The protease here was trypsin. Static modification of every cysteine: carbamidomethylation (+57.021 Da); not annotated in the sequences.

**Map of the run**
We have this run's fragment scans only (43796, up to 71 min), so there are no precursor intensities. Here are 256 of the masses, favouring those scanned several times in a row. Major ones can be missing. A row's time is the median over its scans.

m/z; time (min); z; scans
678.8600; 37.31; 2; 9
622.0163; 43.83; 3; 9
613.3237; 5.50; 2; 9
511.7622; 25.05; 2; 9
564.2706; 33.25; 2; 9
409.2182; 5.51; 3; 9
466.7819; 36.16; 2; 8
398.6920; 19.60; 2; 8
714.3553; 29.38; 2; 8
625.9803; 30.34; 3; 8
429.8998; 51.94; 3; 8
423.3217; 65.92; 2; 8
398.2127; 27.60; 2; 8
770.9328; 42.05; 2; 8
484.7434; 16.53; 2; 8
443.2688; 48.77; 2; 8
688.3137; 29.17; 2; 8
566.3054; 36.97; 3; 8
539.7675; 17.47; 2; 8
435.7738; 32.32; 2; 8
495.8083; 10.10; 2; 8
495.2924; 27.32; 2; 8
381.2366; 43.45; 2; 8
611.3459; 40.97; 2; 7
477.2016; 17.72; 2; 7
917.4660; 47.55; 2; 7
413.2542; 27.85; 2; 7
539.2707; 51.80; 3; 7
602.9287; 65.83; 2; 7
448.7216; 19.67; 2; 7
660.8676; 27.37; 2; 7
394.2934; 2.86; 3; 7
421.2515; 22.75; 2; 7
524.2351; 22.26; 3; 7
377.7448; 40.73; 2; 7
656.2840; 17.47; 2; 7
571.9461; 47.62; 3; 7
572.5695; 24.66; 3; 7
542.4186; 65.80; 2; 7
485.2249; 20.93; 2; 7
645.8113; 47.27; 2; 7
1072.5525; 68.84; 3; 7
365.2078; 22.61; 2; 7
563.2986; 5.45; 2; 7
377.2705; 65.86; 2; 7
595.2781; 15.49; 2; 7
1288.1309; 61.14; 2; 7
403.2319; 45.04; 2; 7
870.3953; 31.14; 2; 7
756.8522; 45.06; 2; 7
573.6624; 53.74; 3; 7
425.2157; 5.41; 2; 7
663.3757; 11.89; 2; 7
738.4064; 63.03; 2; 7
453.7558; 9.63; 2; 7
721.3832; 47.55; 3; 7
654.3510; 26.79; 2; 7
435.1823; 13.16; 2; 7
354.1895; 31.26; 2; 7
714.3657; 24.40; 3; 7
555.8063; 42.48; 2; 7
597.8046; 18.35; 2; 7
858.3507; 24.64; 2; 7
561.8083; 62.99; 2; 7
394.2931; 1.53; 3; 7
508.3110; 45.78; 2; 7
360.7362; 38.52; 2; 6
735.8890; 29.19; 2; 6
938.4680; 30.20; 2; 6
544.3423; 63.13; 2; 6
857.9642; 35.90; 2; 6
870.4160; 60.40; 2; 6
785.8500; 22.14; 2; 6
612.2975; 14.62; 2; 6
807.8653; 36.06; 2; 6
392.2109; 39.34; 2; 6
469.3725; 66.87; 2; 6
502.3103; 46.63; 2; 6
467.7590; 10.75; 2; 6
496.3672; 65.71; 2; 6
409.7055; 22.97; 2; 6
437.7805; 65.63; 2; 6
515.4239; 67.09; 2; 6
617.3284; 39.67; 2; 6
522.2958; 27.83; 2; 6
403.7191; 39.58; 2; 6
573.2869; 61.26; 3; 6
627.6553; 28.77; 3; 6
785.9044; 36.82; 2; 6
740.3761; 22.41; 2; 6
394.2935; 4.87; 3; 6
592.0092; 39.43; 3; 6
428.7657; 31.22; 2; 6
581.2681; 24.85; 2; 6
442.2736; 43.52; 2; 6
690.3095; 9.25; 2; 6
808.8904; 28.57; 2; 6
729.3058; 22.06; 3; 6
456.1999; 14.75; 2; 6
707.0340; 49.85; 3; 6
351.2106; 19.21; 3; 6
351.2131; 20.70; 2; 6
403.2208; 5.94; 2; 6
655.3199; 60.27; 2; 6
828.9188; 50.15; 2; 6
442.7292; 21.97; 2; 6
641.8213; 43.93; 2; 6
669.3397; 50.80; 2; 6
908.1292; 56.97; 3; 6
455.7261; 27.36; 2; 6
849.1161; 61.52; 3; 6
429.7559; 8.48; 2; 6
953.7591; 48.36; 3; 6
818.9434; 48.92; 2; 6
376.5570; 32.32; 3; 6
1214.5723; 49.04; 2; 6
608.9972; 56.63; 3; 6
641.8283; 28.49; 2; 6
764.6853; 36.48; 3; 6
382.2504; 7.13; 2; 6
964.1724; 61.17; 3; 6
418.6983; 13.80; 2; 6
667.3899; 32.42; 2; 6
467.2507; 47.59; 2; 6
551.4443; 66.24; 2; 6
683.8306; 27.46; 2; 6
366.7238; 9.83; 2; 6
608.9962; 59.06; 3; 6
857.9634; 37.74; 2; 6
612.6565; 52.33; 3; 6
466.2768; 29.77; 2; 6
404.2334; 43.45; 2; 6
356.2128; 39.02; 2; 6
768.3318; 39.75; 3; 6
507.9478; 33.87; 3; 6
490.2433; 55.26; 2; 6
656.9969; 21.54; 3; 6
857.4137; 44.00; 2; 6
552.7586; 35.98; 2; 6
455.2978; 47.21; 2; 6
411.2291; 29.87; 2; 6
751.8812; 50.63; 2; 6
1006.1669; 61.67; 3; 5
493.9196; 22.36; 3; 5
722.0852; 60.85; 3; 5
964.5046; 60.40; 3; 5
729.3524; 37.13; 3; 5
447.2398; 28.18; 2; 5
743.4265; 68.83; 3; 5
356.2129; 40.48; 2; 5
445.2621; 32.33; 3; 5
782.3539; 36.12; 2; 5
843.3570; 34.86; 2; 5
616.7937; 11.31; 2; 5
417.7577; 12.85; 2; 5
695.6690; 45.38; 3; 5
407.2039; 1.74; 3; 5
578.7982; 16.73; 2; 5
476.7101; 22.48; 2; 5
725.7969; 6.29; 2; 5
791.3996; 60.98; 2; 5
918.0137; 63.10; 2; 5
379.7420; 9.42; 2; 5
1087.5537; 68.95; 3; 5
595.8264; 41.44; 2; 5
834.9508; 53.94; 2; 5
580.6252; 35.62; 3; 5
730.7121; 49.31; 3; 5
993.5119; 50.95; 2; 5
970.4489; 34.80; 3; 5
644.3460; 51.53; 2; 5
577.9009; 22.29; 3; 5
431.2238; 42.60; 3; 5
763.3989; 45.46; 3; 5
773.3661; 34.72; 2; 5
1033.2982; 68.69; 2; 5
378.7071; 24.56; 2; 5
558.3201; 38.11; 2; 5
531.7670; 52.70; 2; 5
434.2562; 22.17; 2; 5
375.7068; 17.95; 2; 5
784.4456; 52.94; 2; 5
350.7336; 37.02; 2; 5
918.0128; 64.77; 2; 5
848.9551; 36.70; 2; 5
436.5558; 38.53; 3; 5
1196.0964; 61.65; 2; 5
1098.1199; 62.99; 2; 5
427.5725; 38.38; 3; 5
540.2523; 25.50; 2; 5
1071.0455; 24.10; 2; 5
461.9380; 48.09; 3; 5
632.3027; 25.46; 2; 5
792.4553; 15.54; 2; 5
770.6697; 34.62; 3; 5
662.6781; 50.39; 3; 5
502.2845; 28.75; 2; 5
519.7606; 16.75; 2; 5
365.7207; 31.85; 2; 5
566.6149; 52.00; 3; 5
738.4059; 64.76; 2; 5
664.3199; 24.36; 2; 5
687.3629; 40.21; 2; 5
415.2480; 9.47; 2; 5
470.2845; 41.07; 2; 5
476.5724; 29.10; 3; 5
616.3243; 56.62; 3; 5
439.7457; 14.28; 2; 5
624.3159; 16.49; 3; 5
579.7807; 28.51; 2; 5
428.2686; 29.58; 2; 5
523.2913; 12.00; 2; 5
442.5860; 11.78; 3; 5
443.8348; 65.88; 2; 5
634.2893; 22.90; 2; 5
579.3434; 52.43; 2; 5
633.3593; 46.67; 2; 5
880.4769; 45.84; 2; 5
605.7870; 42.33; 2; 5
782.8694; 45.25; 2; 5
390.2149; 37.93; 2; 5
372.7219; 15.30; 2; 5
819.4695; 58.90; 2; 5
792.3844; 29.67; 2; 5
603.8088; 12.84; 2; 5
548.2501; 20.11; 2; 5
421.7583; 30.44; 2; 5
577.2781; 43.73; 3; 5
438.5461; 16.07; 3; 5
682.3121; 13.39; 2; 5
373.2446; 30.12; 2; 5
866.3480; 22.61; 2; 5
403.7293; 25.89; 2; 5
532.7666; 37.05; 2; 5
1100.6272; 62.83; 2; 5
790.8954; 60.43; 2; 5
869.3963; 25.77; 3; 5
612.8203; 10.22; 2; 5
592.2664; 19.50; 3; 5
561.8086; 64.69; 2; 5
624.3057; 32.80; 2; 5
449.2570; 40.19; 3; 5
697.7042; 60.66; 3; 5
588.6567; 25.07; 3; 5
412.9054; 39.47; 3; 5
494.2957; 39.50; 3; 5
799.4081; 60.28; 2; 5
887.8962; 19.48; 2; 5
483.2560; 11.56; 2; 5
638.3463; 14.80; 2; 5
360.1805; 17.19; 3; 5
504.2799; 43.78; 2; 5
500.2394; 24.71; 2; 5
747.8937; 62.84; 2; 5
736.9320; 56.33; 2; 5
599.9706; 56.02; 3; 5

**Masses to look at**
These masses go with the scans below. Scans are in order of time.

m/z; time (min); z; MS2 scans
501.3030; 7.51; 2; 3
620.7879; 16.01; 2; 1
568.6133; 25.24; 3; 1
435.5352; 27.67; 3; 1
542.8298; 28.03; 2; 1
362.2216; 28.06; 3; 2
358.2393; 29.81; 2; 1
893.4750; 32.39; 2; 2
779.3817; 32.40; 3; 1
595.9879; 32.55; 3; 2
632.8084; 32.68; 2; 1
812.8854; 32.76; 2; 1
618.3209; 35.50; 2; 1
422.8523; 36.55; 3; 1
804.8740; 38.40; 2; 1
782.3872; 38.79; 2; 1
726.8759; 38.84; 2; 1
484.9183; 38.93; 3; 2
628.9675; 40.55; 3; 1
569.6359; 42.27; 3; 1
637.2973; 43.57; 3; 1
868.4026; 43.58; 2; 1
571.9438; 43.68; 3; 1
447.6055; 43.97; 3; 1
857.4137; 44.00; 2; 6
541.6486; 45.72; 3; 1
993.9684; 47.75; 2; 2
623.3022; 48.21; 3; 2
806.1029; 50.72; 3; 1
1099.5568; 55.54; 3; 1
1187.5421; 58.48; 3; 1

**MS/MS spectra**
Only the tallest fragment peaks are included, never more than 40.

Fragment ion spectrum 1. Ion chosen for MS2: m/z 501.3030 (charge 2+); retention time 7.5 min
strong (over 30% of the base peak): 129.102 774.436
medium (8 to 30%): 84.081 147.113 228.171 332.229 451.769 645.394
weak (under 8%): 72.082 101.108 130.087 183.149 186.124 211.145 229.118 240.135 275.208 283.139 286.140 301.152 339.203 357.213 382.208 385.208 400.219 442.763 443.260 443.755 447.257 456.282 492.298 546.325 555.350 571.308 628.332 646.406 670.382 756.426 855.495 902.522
Fragment ions:
m/z 147.11: y1
m/z 275.21: y2
m/z 332.23: y3
m/z 447.26: y4
m/z 546.33: y5
m/z 645.39: y6
m/z 774.44: y7
m/z 451.77: y8(2+)
m/z 228.17: b2
m/z 357.21: b3
m/z 456.28: b4
m/z 555.35: b5
m/z 670.38: b6
m/z 855.50: b8
m/z 129.10: y1-H2O
m/z 130.09: y1-NH3
m/z 756.43: y7-H2O
m/z 442.76: y8-H2O(2+)
m/z 443.26: y8-NH3(2+)
m/z 211.15: b2-NH3
m/z 339.20: b3-H2O
m/z 492.30: parent-H2O(2+)
m/z 186.12: int(GK)
m/z 229.12: int(EV)
m/z 301.15: int(DGK)
m/z 400.22: int(VDGK)
m/z 72.08: V immonium
m/z 84.08: K-NH3 immonium
m/z 101.11: K immonium
Proposed peptide: VKEVVDGKK [confident]

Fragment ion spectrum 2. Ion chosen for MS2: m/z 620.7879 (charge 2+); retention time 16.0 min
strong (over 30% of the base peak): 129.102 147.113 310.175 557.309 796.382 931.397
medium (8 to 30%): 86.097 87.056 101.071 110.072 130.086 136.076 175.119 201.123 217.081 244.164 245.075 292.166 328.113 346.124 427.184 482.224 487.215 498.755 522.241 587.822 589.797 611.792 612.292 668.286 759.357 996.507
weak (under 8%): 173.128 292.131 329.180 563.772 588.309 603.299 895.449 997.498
Fragment ions:
m/z 147.11: y1
m/z 310.18: y2
m/z 482.22: y4
m/z 668.29: y6
m/z 796.38: y7
m/z 895.45: y8
m/z 996.51: y9
m/z 498.76: y9(2+)
m/z 245.08: b2
m/z 346.12: b3
m/z 759.36: b7
m/z 931.40: b9
m/z 129.10: y1-H2O
m/z 130.09: y1-NH3
m/z 292.17: y2-H2O
m/z 328.11: b3-H2O
m/z 427.18: b4-H2O
m/z 217.08: a2
m/z 173.13: int(TV-CO)
m/z 201.12: int(TV)
m/z 136.08: Y immonium
Proposed peptide: DETVKADGDYK [confident]

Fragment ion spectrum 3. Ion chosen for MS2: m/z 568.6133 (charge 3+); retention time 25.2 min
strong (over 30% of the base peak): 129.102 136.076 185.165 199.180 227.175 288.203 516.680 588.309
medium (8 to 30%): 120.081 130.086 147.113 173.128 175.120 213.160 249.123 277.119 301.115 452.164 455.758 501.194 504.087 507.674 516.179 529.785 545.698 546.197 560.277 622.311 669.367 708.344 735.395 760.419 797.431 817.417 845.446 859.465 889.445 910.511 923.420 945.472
Fragment ions:
m/z 147.11: y1
m/z 817.42: y7
m/z 945.47: y8
m/z 529.79: y9(2+)
m/z 546.20: b5
m/z 129.10: y1-H2O
m/z 130.09: y1-NH3
Proposed peptide: GTEEEVLQGNEDVRK at M+1 [probable]

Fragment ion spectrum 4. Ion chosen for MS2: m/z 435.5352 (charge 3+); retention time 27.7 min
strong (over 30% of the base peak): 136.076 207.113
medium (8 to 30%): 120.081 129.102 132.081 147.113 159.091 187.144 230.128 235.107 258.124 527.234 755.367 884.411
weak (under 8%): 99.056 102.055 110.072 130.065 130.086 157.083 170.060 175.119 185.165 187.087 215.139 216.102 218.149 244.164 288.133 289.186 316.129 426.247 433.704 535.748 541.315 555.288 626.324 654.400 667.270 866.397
Fragment ions: none made
Proposed peptide: unidentified

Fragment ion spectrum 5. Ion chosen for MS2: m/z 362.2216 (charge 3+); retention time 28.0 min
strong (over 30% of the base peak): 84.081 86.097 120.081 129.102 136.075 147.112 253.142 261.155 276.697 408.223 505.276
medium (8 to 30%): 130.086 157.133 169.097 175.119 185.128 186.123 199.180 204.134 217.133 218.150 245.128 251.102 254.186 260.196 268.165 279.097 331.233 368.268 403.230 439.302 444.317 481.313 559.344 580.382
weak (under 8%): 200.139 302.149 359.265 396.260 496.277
Fragment ions:
m/z 147.11: y1
m/z 204.13: y2
m/z 261.16: y3
m/z 408.22: y4
m/z 505.28: y5
m/z 253.14: y5(2+)
m/z 185.13: b2
m/z 481.31: b5
m/z 580.38: b6
m/z 129.10: y1-H2O
m/z 130.09: y1-NH3
m/z 186.12: y2-H2O
m/z 157.13: a2
m/z 169.10: int(PA)
m/z 200.14: int(AK)
m/z 217.13: int(PF-CO)
m/z 245.13: int(PF)
m/z 268.17: int(PAV)
m/z 302.15: int(PFG)
m/z 396.26: int(KPAV)
m/z 84.08: K-NH3 immonium
m/z 86.10: L/I immonium
m/z 120.08: F immonium
Proposed peptide: LAKPAVPFGGK [confident]

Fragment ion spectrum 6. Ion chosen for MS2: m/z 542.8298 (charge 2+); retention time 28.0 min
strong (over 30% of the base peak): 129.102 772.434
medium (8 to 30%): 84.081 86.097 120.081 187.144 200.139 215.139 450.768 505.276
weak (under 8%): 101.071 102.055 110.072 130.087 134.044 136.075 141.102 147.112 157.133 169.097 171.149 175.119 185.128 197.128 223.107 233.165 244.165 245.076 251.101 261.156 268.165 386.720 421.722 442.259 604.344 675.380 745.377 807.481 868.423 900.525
Same neutral mass as scan 5, in a different charge state and at about the same time. Shared peaks include that scan's b2, y1, y3 and y5.
Fragment ions:
m/z 147.11: y1
m/z 261.16: y3
m/z 505.28: y5
m/z 604.34: y6
m/z 675.38: y7
m/z 772.43: y8
m/z 386.72: y8(2+)
m/z 900.53: y9
m/z 450.77: y9(2+)
m/z 185.13: b2
m/z 129.10: y1-H2O
m/z 130.09: y1-NH3
m/z 442.26: y9-NH3(2+)
m/z 807.48: b8-NH3
m/z 157.13: a2
m/z 141.10: int(PA-CO)
m/z 169.10: int(PA)
m/z 197.13: int(VP)
m/z 200.14: int(AK)
m/z 268.17: int(PAV)
m/z 84.08: K-NH3 immonium
m/z 86.10: L/I immonium
m/z 120.08: F immonium
Proposed peptide: LAKPAVPFGGK [confident]

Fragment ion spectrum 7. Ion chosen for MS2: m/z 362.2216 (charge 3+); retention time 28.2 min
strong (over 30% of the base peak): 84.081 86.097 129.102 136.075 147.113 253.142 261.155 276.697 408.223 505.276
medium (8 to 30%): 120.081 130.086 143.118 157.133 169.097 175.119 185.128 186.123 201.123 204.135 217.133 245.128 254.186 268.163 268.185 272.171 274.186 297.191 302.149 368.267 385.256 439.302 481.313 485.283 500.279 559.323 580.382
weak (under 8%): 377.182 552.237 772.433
The same precursor as scan 5 and at about the same time. The peaks in common include that scan's b5, b6, y1, y2, y3, y4, y5 and y5(2+).
Fragment ions:
m/z 147.11: y1
m/z 204.14: y2
m/z 261.16: y3
m/z 408.22: y4
m/z 505.28: y5
m/z 253.14: y5(2+)
m/z 772.43: y8
m/z 185.13: b2
m/z 481.31: b5
m/z 580.38: b6
m/z 129.10: y1-H2O
m/z 130.09: y1-NH3
m/z 186.12: y2-H2O
m/z 157.13: a2
m/z 169.10: int(PA)
m/z 217.13: int(PF-CO)
m/z 245.13: int(PF)
m/z 297.19: int(AKP)
m/z 302.15: int(PFG)
m/z 84.08: K-NH3 immonium
m/z 86.10: L/I immonium
m/z 120.08: F immonium
Proposed peptide: LAKPAVPFGGK [confident]

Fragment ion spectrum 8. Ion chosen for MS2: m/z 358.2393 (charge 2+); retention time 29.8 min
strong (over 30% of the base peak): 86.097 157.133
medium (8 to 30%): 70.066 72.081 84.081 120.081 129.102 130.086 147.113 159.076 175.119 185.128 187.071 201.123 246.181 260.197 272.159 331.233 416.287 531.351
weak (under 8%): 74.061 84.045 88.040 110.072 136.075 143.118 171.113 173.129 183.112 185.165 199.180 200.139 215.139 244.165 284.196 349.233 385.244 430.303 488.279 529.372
Fragment ions:
m/z 147.11: y1
m/z 260.20: y2
m/z 331.23: y3
m/z 430.30: y4
m/z 531.35: y5
m/z 185.13: b2
m/z 385.24: b4
m/z 129.10: y1-H2O
m/z 130.09: y1-NH3
m/z 157.13: a2
m/z 349.23: parent-H2O(2+)
m/z 143.12: int(VA-CO)
m/z 171.11: int(VA)
m/z 173.13: int(TV-CO)
m/z 183.11: int(TV-H2O)
m/z 201.12: int(TV)
m/z 215.14: int(LT)
m/z 272.16: int(TVA)
m/z 284.20: int(VAI)
m/z 72.08: V immonium
m/z 74.06: T immonium
m/z 84.08: K-NH3 immonium
m/z 86.10: L/I immonium
Proposed peptide: ALTVAIK [likely]

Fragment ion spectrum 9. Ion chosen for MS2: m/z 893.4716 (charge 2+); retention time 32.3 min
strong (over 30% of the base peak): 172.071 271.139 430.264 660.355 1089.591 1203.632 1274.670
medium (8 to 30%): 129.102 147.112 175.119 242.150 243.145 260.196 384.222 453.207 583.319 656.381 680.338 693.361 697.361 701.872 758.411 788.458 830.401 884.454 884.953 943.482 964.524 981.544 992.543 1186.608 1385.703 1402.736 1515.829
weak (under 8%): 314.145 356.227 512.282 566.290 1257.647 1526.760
Fragment ions:
m/z 147.11: y1
m/z 260.20: y2
m/z 660.36: y6
m/z 992.54: y9
m/z 1089.59: y10
m/z 1203.63: y11
m/z 1274.67: y12
m/z 1402.74: y13
m/z 701.87: y13(2+)
m/z 758.41: y14(2+)
m/z 172.07: b2
m/z 271.14: b3
m/z 384.22: b4
m/z 512.28: b5
m/z 583.32: b6
m/z 697.36: b7
m/z 1526.76: b15
m/z 129.10: y1-H2O
m/z 1186.61: y11-NH3
m/z 1257.65: y12-NH3
m/z 1385.70: y13-NH3
m/z 693.36: y13-NH3(2+)
m/z 566.29: b6-NH3
m/z 680.34: b7-NH3
m/z 243.15: a3
m/z 356.23: a4
m/z 242.15: int(IQ)
m/z 314.15: int(QAN)
Proposed peptide: GNVIQANPGFKPSSEIK [probable]

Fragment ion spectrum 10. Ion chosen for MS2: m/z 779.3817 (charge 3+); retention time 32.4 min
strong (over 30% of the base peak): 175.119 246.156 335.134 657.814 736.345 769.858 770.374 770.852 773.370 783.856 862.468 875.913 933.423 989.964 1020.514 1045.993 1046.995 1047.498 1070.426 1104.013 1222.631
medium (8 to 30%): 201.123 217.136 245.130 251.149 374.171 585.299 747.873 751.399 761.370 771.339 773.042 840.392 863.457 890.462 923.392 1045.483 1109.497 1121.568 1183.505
Fragment ions:
m/z 175.12: y1
m/z 246.16: y2
m/z 657.81: y11(2+)
m/z 783.86: y13(2+)
m/z 840.39: y14(2+)
m/z 875.91: y15(2+)
m/z 933.42: y16(2+)
m/z 989.96: y17(2+)
m/z 1047.00: y18(2+)
m/z 1104.01: y19(2+)
m/z 736.35: y19(3+)
m/z 585.30: b5
m/z 1045.48: b18(2+)
m/z 751.40: b7-H2O
m/z 773.04: parent-H2O(3+)
m/z 773.37: parent-NH3(3+)
m/z 201.12: int(TV)
m/z 251.15: int(IH)
m/z 1045.99: b18(2+)+i
m/z 1047.50: y18(2+)+i
Proposed peptide: KNNLDAIHDTVHEMARDEAR at M+1 [confident]

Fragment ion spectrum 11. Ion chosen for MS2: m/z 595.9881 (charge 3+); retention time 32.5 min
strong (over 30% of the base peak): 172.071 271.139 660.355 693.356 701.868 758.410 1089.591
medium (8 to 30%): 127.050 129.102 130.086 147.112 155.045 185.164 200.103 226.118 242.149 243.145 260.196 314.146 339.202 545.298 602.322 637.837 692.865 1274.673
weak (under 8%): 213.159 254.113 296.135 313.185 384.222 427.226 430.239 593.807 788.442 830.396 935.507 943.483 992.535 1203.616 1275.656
Same neutral mass as scan 9, in a different charge state and at about the same time. Recurring here: scan 9's y1, y2, y6, y9, y10, y12, y13(2+) and y14(2+).
Fragment ions:
m/z 147.11: y1
m/z 260.20: y2
m/z 660.36: y6
m/z 788.44: y7
m/z 935.51: y8
m/z 992.54: y9
m/z 1089.59: y10
m/z 545.30: y10(2+)
m/z 602.32: y11(2+)
m/z 1274.67: y12
m/z 637.84: y12(2+)
m/z 701.87: y13(2+)
m/z 758.41: y14(2+)
m/z 172.07: b2
m/z 271.14: b3
m/z 384.22: b4
m/z 129.10: y1-H2O
m/z 130.09: y1-NH3
m/z 593.81: y11-NH3(2+)
m/z 692.87: y13-H2O(2+)
m/z 693.36: y13-NH3(2+)
m/z 155.05: b2-NH3
m/z 254.11: b3-NH3
m/z 243.15: a3
m/z 185.16: int(VI-CO)
m/z 200.10: int(QA)
m/z 213.16: int(VI)
m/z 242.15: int(IQ)
m/z 313.19: int(IQA)
m/z 314.15: int(QAN)
m/z 427.23: int(IQAN)
Proposed peptide: GNVIQANPGFKPSSEIK [confident]

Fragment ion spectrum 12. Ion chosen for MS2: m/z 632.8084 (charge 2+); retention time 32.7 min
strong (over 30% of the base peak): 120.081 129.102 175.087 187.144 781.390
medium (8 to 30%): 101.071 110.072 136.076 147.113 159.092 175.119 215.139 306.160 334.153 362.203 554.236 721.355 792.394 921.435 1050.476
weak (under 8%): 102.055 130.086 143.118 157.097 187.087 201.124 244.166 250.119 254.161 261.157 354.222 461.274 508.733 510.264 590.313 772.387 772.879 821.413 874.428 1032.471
Fragment ions:
m/z 147.11: y1
m/z 261.16: y2
m/z 362.20: y3
m/z 461.27: y4
m/z 590.31: y5
m/z 721.36: y6
m/z 792.39: y7
m/z 921.44: y8
m/z 1050.48: y9
m/z 215.14: b2
m/z 129.10: y1-H2O
m/z 130.09: y1-NH3
m/z 1032.47: y9-H2O
m/z 187.14: a2
m/z 102.06: E immonium
Proposed peptide: TIEEAMEVTNK [confident]

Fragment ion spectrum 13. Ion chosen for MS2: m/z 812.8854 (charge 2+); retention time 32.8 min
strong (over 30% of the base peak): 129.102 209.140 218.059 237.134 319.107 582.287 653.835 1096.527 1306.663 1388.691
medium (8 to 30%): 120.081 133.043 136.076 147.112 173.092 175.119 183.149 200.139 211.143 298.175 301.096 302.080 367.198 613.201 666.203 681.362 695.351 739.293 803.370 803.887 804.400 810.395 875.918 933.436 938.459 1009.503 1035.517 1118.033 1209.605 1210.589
Fragment ions:
m/z 147.11: y1
m/z 367.20: y3
m/z 582.29: y5
m/z 681.36: y6
m/z 810.40: y7
m/z 938.46: y8
m/z 1009.50: y9
m/z 1096.53: y10
m/z 1209.61: y11
m/z 1306.66: y12
m/z 653.84: y12(2+)
m/z 218.06: b2
m/z 319.11: b3
m/z 129.10: y1-H2O
m/z 695.35: y13-H2O(2+)
m/z 301.10: b3-H2O
m/z 133.04: a1
m/z 803.89: parent-H2O(2+)
m/z 183.15: int(PL-CO)
m/z 211.14: int(PL)
m/z 298.18: int(PLS)
m/z 136.08: Y immonium
Proposed peptide: CGTPLSAQEVSQGYK [confident]

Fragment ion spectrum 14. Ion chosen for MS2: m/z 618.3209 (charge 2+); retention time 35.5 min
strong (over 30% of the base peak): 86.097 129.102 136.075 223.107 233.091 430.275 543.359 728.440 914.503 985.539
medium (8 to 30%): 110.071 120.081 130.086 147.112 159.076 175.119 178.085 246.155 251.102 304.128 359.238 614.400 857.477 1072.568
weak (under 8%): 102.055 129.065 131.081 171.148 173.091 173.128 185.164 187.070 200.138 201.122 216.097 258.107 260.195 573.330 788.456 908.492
Fragment ions:
m/z 175.12: y1
m/z 246.16: y2
m/z 359.24: y3
m/z 430.28: y4
m/z 543.36: y5
m/z 614.40: y6
m/z 728.44: y7
m/z 857.48: y8
m/z 914.50: y9
m/z 985.54: y10
m/z 1072.57: y11
m/z 251.10: b2
m/z 233.09: b2-H2O
m/z 304.13: b3-H2O
m/z 223.11: a2
m/z 129.07: int(AG)
m/z 131.08: int(SA-CO)
m/z 159.08: int(SA)
m/z 187.07: int(GE)
m/z 216.10: int(SAG)
m/z 258.11: int(AGE)
m/z 86.10: L/I immonium
m/z 102.06: E immonium
m/z 136.08: Y immonium
Proposed peptide: YSAGENALAIAR [confident]

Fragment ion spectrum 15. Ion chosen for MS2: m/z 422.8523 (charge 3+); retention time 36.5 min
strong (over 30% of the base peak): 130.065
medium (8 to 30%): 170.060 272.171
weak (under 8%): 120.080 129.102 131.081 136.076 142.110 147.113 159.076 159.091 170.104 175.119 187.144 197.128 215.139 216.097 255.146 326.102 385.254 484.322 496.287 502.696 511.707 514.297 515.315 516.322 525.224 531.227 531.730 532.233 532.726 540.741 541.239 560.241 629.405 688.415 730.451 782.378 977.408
Fragment ions: none made
Proposed peptide: none found

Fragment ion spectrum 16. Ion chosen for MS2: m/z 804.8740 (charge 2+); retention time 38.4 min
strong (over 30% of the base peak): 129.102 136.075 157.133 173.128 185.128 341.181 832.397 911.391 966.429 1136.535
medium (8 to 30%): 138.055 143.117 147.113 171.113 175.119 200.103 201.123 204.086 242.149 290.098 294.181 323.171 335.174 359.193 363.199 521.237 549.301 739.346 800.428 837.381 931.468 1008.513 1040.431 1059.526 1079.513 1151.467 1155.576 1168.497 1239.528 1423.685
Fragment ions:
m/z 147.11: y1
m/z 335.17: y3
m/z 521.24: y5
m/z 739.35: y7
m/z 911.39: y9
m/z 1040.43: y10
m/z 1168.50: y11
m/z 1239.53: y12
m/z 171.11: b2
m/z 242.15: b3
m/z 129.10: y1-H2O
m/z 1151.47: y11-NH3
m/z 143.12: a2
Proposed peptide: GLAQAQEGDAFADGMK [confident]

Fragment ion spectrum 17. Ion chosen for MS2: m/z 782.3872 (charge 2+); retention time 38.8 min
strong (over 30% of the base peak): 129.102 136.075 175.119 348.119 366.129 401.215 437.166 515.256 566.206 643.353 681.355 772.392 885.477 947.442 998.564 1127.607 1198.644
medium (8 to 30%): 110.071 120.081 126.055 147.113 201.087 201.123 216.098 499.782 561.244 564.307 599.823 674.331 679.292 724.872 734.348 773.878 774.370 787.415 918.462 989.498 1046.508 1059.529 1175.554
Fragment ions:
m/z 175.12: y1
m/z 401.22: y3
m/z 515.26: y4
m/z 643.35: y5
m/z 772.39: y6
m/z 885.48: y7
m/z 998.56: y8
m/z 499.78: y8(2+)
m/z 1127.61: y9
m/z 564.31: y9(2+)
m/z 1198.64: y10
m/z 599.82: y10(2+)
m/z 681.36: y11(2+)
m/z 724.87: y12(2+)
m/z 366.13: b3
m/z 437.17: b4
m/z 566.21: b5
m/z 679.29: b6
m/z 348.12: b3-H2O
m/z 774.37: b7-H2O
m/z 773.88: parent-NH3(2+)
m/z 201.09: int(AE)
m/z 136.08: Y immonium
Proposed peptide: DSYAELLEKNPER [confident]

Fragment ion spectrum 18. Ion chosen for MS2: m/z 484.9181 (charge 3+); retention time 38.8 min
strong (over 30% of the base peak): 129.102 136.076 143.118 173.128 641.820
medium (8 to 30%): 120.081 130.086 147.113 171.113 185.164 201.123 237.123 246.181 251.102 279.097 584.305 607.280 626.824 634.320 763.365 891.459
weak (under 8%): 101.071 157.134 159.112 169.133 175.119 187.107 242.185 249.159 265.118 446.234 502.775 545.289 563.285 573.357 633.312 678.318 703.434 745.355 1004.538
Fragment ions:
m/z 147.11: y1
m/z 246.18: y2
m/z 563.29: y5
m/z 634.32: y6
m/z 763.37: y7
m/z 891.46: y8
m/z 446.23: y8(2+)
m/z 1004.54: y9
m/z 502.78: y9(2+)
m/z 584.31: y10(2+)
m/z 129.10: y1-H2O
m/z 130.09: y1-NH3
m/z 745.36: y7-H2O
m/z 187.11: a2
m/z 136.08: Y immonium
Proposed peptide: AE(+14.02)AYLKEAGMEVK [likely]

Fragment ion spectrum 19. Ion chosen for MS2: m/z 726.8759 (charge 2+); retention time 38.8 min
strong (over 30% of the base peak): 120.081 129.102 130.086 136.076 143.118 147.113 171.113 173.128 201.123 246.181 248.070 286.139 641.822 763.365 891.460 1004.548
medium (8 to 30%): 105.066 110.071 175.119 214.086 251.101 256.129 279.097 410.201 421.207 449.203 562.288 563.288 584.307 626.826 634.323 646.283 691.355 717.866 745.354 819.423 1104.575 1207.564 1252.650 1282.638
Fragment ions: none made
Proposed peptide: not identified

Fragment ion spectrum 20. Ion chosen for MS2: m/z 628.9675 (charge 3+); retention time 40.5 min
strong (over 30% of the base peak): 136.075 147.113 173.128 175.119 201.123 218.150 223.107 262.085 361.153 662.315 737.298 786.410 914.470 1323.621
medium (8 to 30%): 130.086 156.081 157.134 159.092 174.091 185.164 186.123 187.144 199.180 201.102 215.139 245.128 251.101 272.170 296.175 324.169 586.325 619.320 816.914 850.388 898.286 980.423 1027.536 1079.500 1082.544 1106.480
Fragment ions:
m/z 147.11: y1
m/z 218.15: y2
m/z 1079.50: y10
m/z 1323.62: y12
m/z 662.32: y12(2+)
m/z 201.12: b2
m/z 130.09: y1-NH3
m/z 173.13: a2
m/z 361.15: int(M(+15.99)NV)
Proposed peptide: SLM(+15.99)NVPFVTGDKDMDAK at M+1 [probable]

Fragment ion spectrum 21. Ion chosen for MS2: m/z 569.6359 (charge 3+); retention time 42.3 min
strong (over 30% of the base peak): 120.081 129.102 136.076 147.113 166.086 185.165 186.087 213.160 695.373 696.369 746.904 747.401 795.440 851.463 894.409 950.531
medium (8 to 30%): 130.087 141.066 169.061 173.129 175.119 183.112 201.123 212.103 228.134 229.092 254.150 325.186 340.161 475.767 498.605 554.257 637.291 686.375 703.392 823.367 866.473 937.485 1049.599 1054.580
Fragment ions:
m/z 147.11: y1
m/z 695.37: y6
m/z 851.46: y8
m/z 950.53: y9
m/z 475.77: y9(2+)
m/z 1049.60: y10
m/z 186.09: b2
m/z 129.10: y1-H2O
m/z 130.09: y1-NH3
m/z 169.06: b2-NH3
m/z 120.08: F immonium
Proposed peptide: ANLNNMVVGVSEGFKK [probable]

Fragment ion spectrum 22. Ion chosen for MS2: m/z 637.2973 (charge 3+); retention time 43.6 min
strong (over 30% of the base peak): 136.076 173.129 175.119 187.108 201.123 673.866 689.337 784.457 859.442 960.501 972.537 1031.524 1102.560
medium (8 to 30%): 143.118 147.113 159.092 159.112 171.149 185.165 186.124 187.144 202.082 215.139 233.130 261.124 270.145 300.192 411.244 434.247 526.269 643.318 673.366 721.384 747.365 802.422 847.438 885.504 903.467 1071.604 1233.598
Fragment ions:
m/z 175.12: y1
m/z 411.24: y3
m/z 526.27: y4
m/z 689.34: y5
m/z 802.42: y6
m/z 859.44: y7
m/z 960.50: y8
m/z 1031.52: y9
m/z 1102.56: y10
m/z 1233.60: y11
m/z 747.37: y13(2+)
m/z 187.11: b2
m/z 159.11: a2
m/z 136.08: Y immonium
Proposed peptide: VSDDPYMAATGIYDVHR [confident]

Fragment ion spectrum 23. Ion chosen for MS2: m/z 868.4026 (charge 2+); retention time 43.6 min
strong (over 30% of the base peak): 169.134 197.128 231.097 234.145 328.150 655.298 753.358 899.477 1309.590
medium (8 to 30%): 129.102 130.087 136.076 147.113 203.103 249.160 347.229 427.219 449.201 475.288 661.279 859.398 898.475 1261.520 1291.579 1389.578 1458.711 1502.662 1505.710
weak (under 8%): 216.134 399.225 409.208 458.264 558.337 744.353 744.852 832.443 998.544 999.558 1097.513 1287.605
Fragment ions:
m/z 147.11: y1
m/z 234.15: y2
m/z 347.23: y3
m/z 475.29: y4
m/z 832.44: y7
m/z 1309.59: y11
m/z 655.30: y11(2+)
m/z 1505.71: y13
m/z 753.36: y13(2+)
m/z 231.10: b2
m/z 328.15: b3
m/z 427.22: b4
m/z 661.28: b6
m/z 1261.52: b11
m/z 1389.58: b12
m/z 1502.66: b13
m/z 129.10: y1-H2O
m/z 130.09: y1-NH3
m/z 216.13: y2-H2O
m/z 458.26: y4-NH3
m/z 1291.58: y11-H2O
m/z 744.35: y13-H2O(2+)
m/z 744.85: y13-NH3(2+)
m/z 409.21: b4-H2O
m/z 203.10: a2
m/z 399.23: a4
m/z 859.40: parent-H2O(2+)
m/z 169.13: int(PV-CO)
m/z 197.13: int(PV)
Proposed peptide: TEPVPDQDELDQLSK with a sodium ion in place of a proton (+21.982 Da) (unlocalised) [probable]

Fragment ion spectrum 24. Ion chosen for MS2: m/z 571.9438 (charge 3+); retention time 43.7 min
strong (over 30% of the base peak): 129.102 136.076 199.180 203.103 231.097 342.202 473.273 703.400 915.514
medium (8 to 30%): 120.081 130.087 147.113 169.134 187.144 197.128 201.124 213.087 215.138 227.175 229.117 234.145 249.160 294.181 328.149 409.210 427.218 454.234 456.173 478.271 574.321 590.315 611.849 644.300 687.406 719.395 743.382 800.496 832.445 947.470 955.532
Against scan 23, the neutral mass is about 21.98 Da lighter. Recurring here: that scan's b2, b3, b4, y1, y2 and y7. Moved by the same mass, divided by the ion's charge: scan 23's y11(2+) to 644.30.
Fragment ions:
m/z 147.11: y1
m/z 234.15: y2
m/z 590.32: y5
m/z 703.40: y6
m/z 832.45: y7
m/z 947.47: y8
m/z 644.30: y11(2+)
m/z 231.10: b2
m/z 328.15: b3
m/z 427.22: b4
m/z 129.10: y1-H2O
m/z 130.09: y1-NH3
m/z 213.09: b2-H2O
m/z 409.21: b4-H2O
m/z 203.10: a2
m/z 294.18: int(PVP)
m/z 456.17: int(PDQD)
Proposed peptide: TEPVPDQDELDQLSK [confident]

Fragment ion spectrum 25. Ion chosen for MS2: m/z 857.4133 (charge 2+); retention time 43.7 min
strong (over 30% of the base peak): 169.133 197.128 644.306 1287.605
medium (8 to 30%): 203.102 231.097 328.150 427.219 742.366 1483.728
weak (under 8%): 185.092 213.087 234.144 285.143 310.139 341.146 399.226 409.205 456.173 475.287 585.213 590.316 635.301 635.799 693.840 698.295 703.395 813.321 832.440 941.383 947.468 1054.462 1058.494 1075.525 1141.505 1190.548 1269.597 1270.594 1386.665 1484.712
Same neutral mass as scan 24, at another charge and at about the same time. The peaks in common include that scan's b3, b4, y2, y5, y6, y7, y8 and y11(2+).
Fragment ions:
m/z 234.14: y2
m/z 475.29: y4
m/z 590.32: y5
m/z 703.40: y6
m/z 832.44: y7
m/z 947.47: y8
m/z 1075.53: y9
m/z 1190.55: y10
m/z 1287.61: y11
m/z 644.31: y11(2+)
m/z 1386.67: y12
m/z 693.84: y12(2+)
m/z 1483.73: y13
m/z 742.37: y13(2+)
m/z 231.10: b2
m/z 328.15: b3
m/z 427.22: b4
m/z 1058.49: y9-NH3
m/z 1269.60: y11-H2O
m/z 635.30: y11-H2O(2+)
m/z 635.80: y11-NH3(2+)
m/z 213.09: b2-H2O
m/z 310.14: b3-H2O
m/z 409.21: b4-H2O
m/z 203.10: a2
m/z 399.23: a4
m/z 169.13: int(PV-CO)
m/z 197.13: int(PV)
m/z 341.15: int(PDQ)
m/z 456.17: int(PDQD)
m/z 585.21: int(PDQDE)
m/z 698.30: int(PDQDEL)
m/z 1270.59: y11-H2O+i
Proposed peptide: TEPVPDQDELDQLSK [confident]

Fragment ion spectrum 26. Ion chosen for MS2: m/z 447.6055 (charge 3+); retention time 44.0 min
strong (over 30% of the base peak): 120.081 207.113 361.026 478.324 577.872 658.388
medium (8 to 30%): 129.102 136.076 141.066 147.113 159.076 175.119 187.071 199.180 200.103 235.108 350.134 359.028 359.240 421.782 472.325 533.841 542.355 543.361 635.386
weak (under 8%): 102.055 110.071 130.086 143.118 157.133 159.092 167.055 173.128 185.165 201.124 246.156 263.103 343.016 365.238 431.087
Fragment ions:
m/z 175.12: y1
m/z 365.24: y6(2+)
m/z 421.78: y7(2+)
m/z 478.32: y8(2+)
m/z 542.36: y9(2+)
m/z 577.87: y10(2+)
m/z 635.39: y11(2+)
m/z 187.07: b2
m/z 533.84: y9-NH3(2+)
m/z 159.08: a2
Proposed peptide: ADAQIITLALRR [confident]

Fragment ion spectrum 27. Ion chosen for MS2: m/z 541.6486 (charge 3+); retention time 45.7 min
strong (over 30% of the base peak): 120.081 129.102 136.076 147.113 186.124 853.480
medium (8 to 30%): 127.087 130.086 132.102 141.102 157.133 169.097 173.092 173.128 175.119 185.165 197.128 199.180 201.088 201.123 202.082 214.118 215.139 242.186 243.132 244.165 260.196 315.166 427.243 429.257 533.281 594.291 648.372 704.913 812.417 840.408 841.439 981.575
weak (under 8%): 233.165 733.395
Fragment ions:
m/z 147.11: y1
m/z 260.20: y2
m/z 853.48: y7
m/z 427.24: y7(2+)
m/z 981.58: y8
m/z 648.37: y11(2+)
m/z 704.91: y12(2+)
m/z 214.12: b2
m/z 129.10: y1-H2O
m/z 130.09: y1-NH3
m/z 242.19: y2-H2O
m/z 186.12: a2
m/z 173.13: int(IS-CO)
m/z 201.12: int(IS)
m/z 202.08: int(SN)
m/z 315.17: int(ISN)
m/z 594.29: int(PGYYL)
m/z 136.08: Y immonium
Proposed peptide: NVISNLKPGYYLIK at M+1 [probable]

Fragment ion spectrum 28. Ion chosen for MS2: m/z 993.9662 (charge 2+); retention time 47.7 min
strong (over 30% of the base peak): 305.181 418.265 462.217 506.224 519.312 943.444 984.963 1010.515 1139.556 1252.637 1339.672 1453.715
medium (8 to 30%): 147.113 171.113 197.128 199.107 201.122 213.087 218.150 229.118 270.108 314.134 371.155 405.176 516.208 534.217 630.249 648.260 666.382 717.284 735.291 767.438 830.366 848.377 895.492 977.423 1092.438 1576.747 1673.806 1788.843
Fragment ions:
m/z 147.11: y1
m/z 218.15: y2
m/z 305.18: y3
m/z 418.27: y4
m/z 519.31: y5
m/z 666.38: y6
m/z 895.49: y8
m/z 1010.52: y9
m/z 1139.56: y10
m/z 1252.64: y11
m/z 1339.67: y12
m/z 1453.72: y13
m/z 1673.81: y15
m/z 943.44: y17(2+)
m/z 199.11: b2
m/z 314.13: b3
m/z 371.16: b4
m/z 534.22: b5
m/z 648.26: b6
m/z 735.29: b7
m/z 848.38: b8
m/z 977.42: b9
m/z 1092.44: b10
m/z 201.12: y2-NH3
m/z 516.21: b5-H2O
m/z 630.25: b6-H2O
m/z 717.28: b7-H2O
m/z 830.37: b8-H2O
m/z 171.11: a2
m/z 506.22: a5
m/z 984.96: parent-H2O(2+)
m/z 213.09: int(PD)
m/z 270.11: int(PDG)
Proposed peptide: TPDGYNSIEDQTFTISAK [confident]

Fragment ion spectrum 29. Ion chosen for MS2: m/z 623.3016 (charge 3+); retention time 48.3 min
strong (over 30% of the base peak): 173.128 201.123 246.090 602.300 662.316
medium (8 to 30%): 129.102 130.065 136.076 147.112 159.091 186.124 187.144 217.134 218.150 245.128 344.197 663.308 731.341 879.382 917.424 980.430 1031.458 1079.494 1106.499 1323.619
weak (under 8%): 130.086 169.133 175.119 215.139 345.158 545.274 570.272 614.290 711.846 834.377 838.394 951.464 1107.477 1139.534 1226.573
Fragment ions:
m/z 147.11: y1
m/z 218.15: y2
m/z 879.38: y8
m/z 980.43: y9
m/z 1079.49: y10
m/z 1226.57: y11
m/z 1323.62: y12
m/z 662.32: y12(2+)
m/z 711.85: y13(2+)
m/z 834.38: y15(2+)
m/z 201.12: b2
m/z 545.27: b5
m/z 129.10: y1-H2O
m/z 130.09: y1-NH3
m/z 173.13: a2
m/z 217.13: int(LM-CO)
m/z 245.13: int(LM)
m/z 246.09: int(MN)
m/z 344.20: int(VPF)
m/z 345.16: int(MNV)
Proposed peptide: SLMNVPFVTGDKDMDAK [confident]
Apparently also in the isolation window: SIKYWCLWEGAQNGR [z=3] - y1 175.12, y6 602.30, y7 731.34, b6 838.39, y8 917.42

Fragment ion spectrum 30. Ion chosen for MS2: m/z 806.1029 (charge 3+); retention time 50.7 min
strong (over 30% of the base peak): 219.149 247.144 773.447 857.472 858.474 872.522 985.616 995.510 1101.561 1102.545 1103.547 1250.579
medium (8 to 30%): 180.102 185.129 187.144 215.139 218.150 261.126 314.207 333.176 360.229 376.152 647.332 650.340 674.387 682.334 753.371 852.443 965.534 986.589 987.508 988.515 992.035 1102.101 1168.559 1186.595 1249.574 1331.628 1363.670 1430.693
Fragment ions:
m/z 674.39: y6
m/z 773.45: y7
m/z 872.52: y8
m/z 985.62: y9
m/z 992.04: y18(2+)
m/z 185.13: b2
m/z 1168.56: b11
m/z 1331.63: b12
m/z 1430.69: b13
Proposed peptide: AIFTPHIDTGDYVIVVNADKVK at M+1 [probable]

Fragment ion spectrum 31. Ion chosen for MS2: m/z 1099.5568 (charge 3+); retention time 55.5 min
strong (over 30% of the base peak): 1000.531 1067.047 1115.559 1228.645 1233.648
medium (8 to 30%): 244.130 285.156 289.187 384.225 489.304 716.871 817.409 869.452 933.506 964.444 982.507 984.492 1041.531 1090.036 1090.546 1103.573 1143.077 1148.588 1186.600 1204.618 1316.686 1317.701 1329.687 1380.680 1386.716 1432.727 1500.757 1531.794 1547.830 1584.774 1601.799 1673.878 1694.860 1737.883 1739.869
Fragment ions:
m/z 289.19: y3
m/z 489.30: y5
m/z 1000.53: y10
m/z 1115.56: y11
m/z 1228.65: y12
m/z 1329.69: y13
m/z 1386.72: y14
m/z 1500.76: y15
m/z 1601.80: y16
m/z 285.16: b3
m/z 384.23: b4
m/z 1103.57: b10
m/z 1204.62: b11
m/z 1317.70: b12
m/z 1432.73: b13
m/z 716.87: b13(2+)
m/z 1531.79: b14
m/z 1694.86: b15
m/z 1584.77: y16-NH3
m/z 1186.60: b11-H2O
m/z 244.13: int(DK)
Proposed peptide: VGQVTDFDKLTLDVYTNGTLDPDEAVSLAAK at M+1 [confident]

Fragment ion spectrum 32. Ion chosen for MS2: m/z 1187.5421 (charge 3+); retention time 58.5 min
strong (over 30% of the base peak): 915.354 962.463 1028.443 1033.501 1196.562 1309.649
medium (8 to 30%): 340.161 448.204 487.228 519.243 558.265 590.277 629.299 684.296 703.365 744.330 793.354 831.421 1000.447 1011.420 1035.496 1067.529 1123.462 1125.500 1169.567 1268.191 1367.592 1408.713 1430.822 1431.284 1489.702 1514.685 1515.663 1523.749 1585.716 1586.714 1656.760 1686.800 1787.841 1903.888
Fragment ions:
m/z 448.20: y4
m/z 519.24: y5
m/z 590.28: y6
m/z 703.37: y7
m/z 831.42: y8
m/z 962.46: y9
m/z 1033.50: y10
m/z 1196.56: y11
m/z 1309.65: y12
m/z 1408.71: y13
m/z 1523.75: y14
m/z 1686.80: y15
m/z 1787.84: y16
m/z 915.35: b9
m/z 1028.44: b10
m/z 1125.50: b11
m/z 1367.59: b13
m/z 684.30: b13(2+)
m/z 1514.69: b14
m/z 1585.72: b15
m/z 793.35: b15(2+)
m/z 1656.76: b16
m/z 1011.42: b10-NH3
m/z 1000.45: a10
m/z 340.16: int(PNQ)
m/z 487.23: int(PNQF)
m/z 558.27: int(PNQFA)
m/z 1586.71: b15+i
Proposed peptide: AYGDAHNGEIPNQFAADTYDVLYAMQLAADDAK at M+2 [confident]

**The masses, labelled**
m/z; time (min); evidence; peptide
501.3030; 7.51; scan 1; VKEVVDGKK
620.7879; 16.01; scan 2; DETVKADGDYK
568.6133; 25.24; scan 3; GTEEEVLQGNEDVRK at M+1
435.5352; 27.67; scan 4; not assigned
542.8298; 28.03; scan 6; LAKPAVPFGGK
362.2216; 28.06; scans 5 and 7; LAKPAVPFGGK
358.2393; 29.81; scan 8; ALTVAIK (uncertain)
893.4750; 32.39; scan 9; GNVIQANPGFKPSSEIK
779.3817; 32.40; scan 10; KNNLDAIHDTVHEMARDEAR at M+1
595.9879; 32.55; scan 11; GNVIQANPGFKPSSEIK
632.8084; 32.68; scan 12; TIEEAMEVTNK
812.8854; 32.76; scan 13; CGTPLSAQEVSQGYK
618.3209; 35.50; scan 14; YSAGENALAIAR
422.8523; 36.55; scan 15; not assigned
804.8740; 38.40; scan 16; GLAQAQEGDAFADGMK
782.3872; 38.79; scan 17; DSYAELLEKNPER
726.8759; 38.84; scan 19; not assigned
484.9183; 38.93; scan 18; AE(+14.02)AYLKEAGMEVK (uncertain)
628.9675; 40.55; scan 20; SLM(+15.99)NVPFVTGDKDMDAK at M+1
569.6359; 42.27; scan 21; ANLNNMVVGVSEGFKK
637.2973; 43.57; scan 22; VSDDPYMAATGIYDVHR
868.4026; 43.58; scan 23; TEPVPDQDELDQLSK + a sodium ion in place of a proton (+21.982 Da) (site open)
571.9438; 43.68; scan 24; TEPVPDQDELDQLSK
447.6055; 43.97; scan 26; ADAQIITLALRR
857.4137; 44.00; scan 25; TEPVPDQDELDQLSK
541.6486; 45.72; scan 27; NVISNLKPGYYLIK at M+1
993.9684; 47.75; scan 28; TPDGYNSIEDQTFTISAK
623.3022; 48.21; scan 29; SLMNVPFVTGDKDMDAK
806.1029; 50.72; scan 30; AIFTPHIDTGDYVIVVNADKVK at M+1
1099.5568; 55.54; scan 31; VGQVTDFDKLTLDVYTNGTLDPDEAVSLAAK at M+1
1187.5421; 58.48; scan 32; AYGDAHNGEIPNQFAADTYDVLYAMQLAADDAK at M+2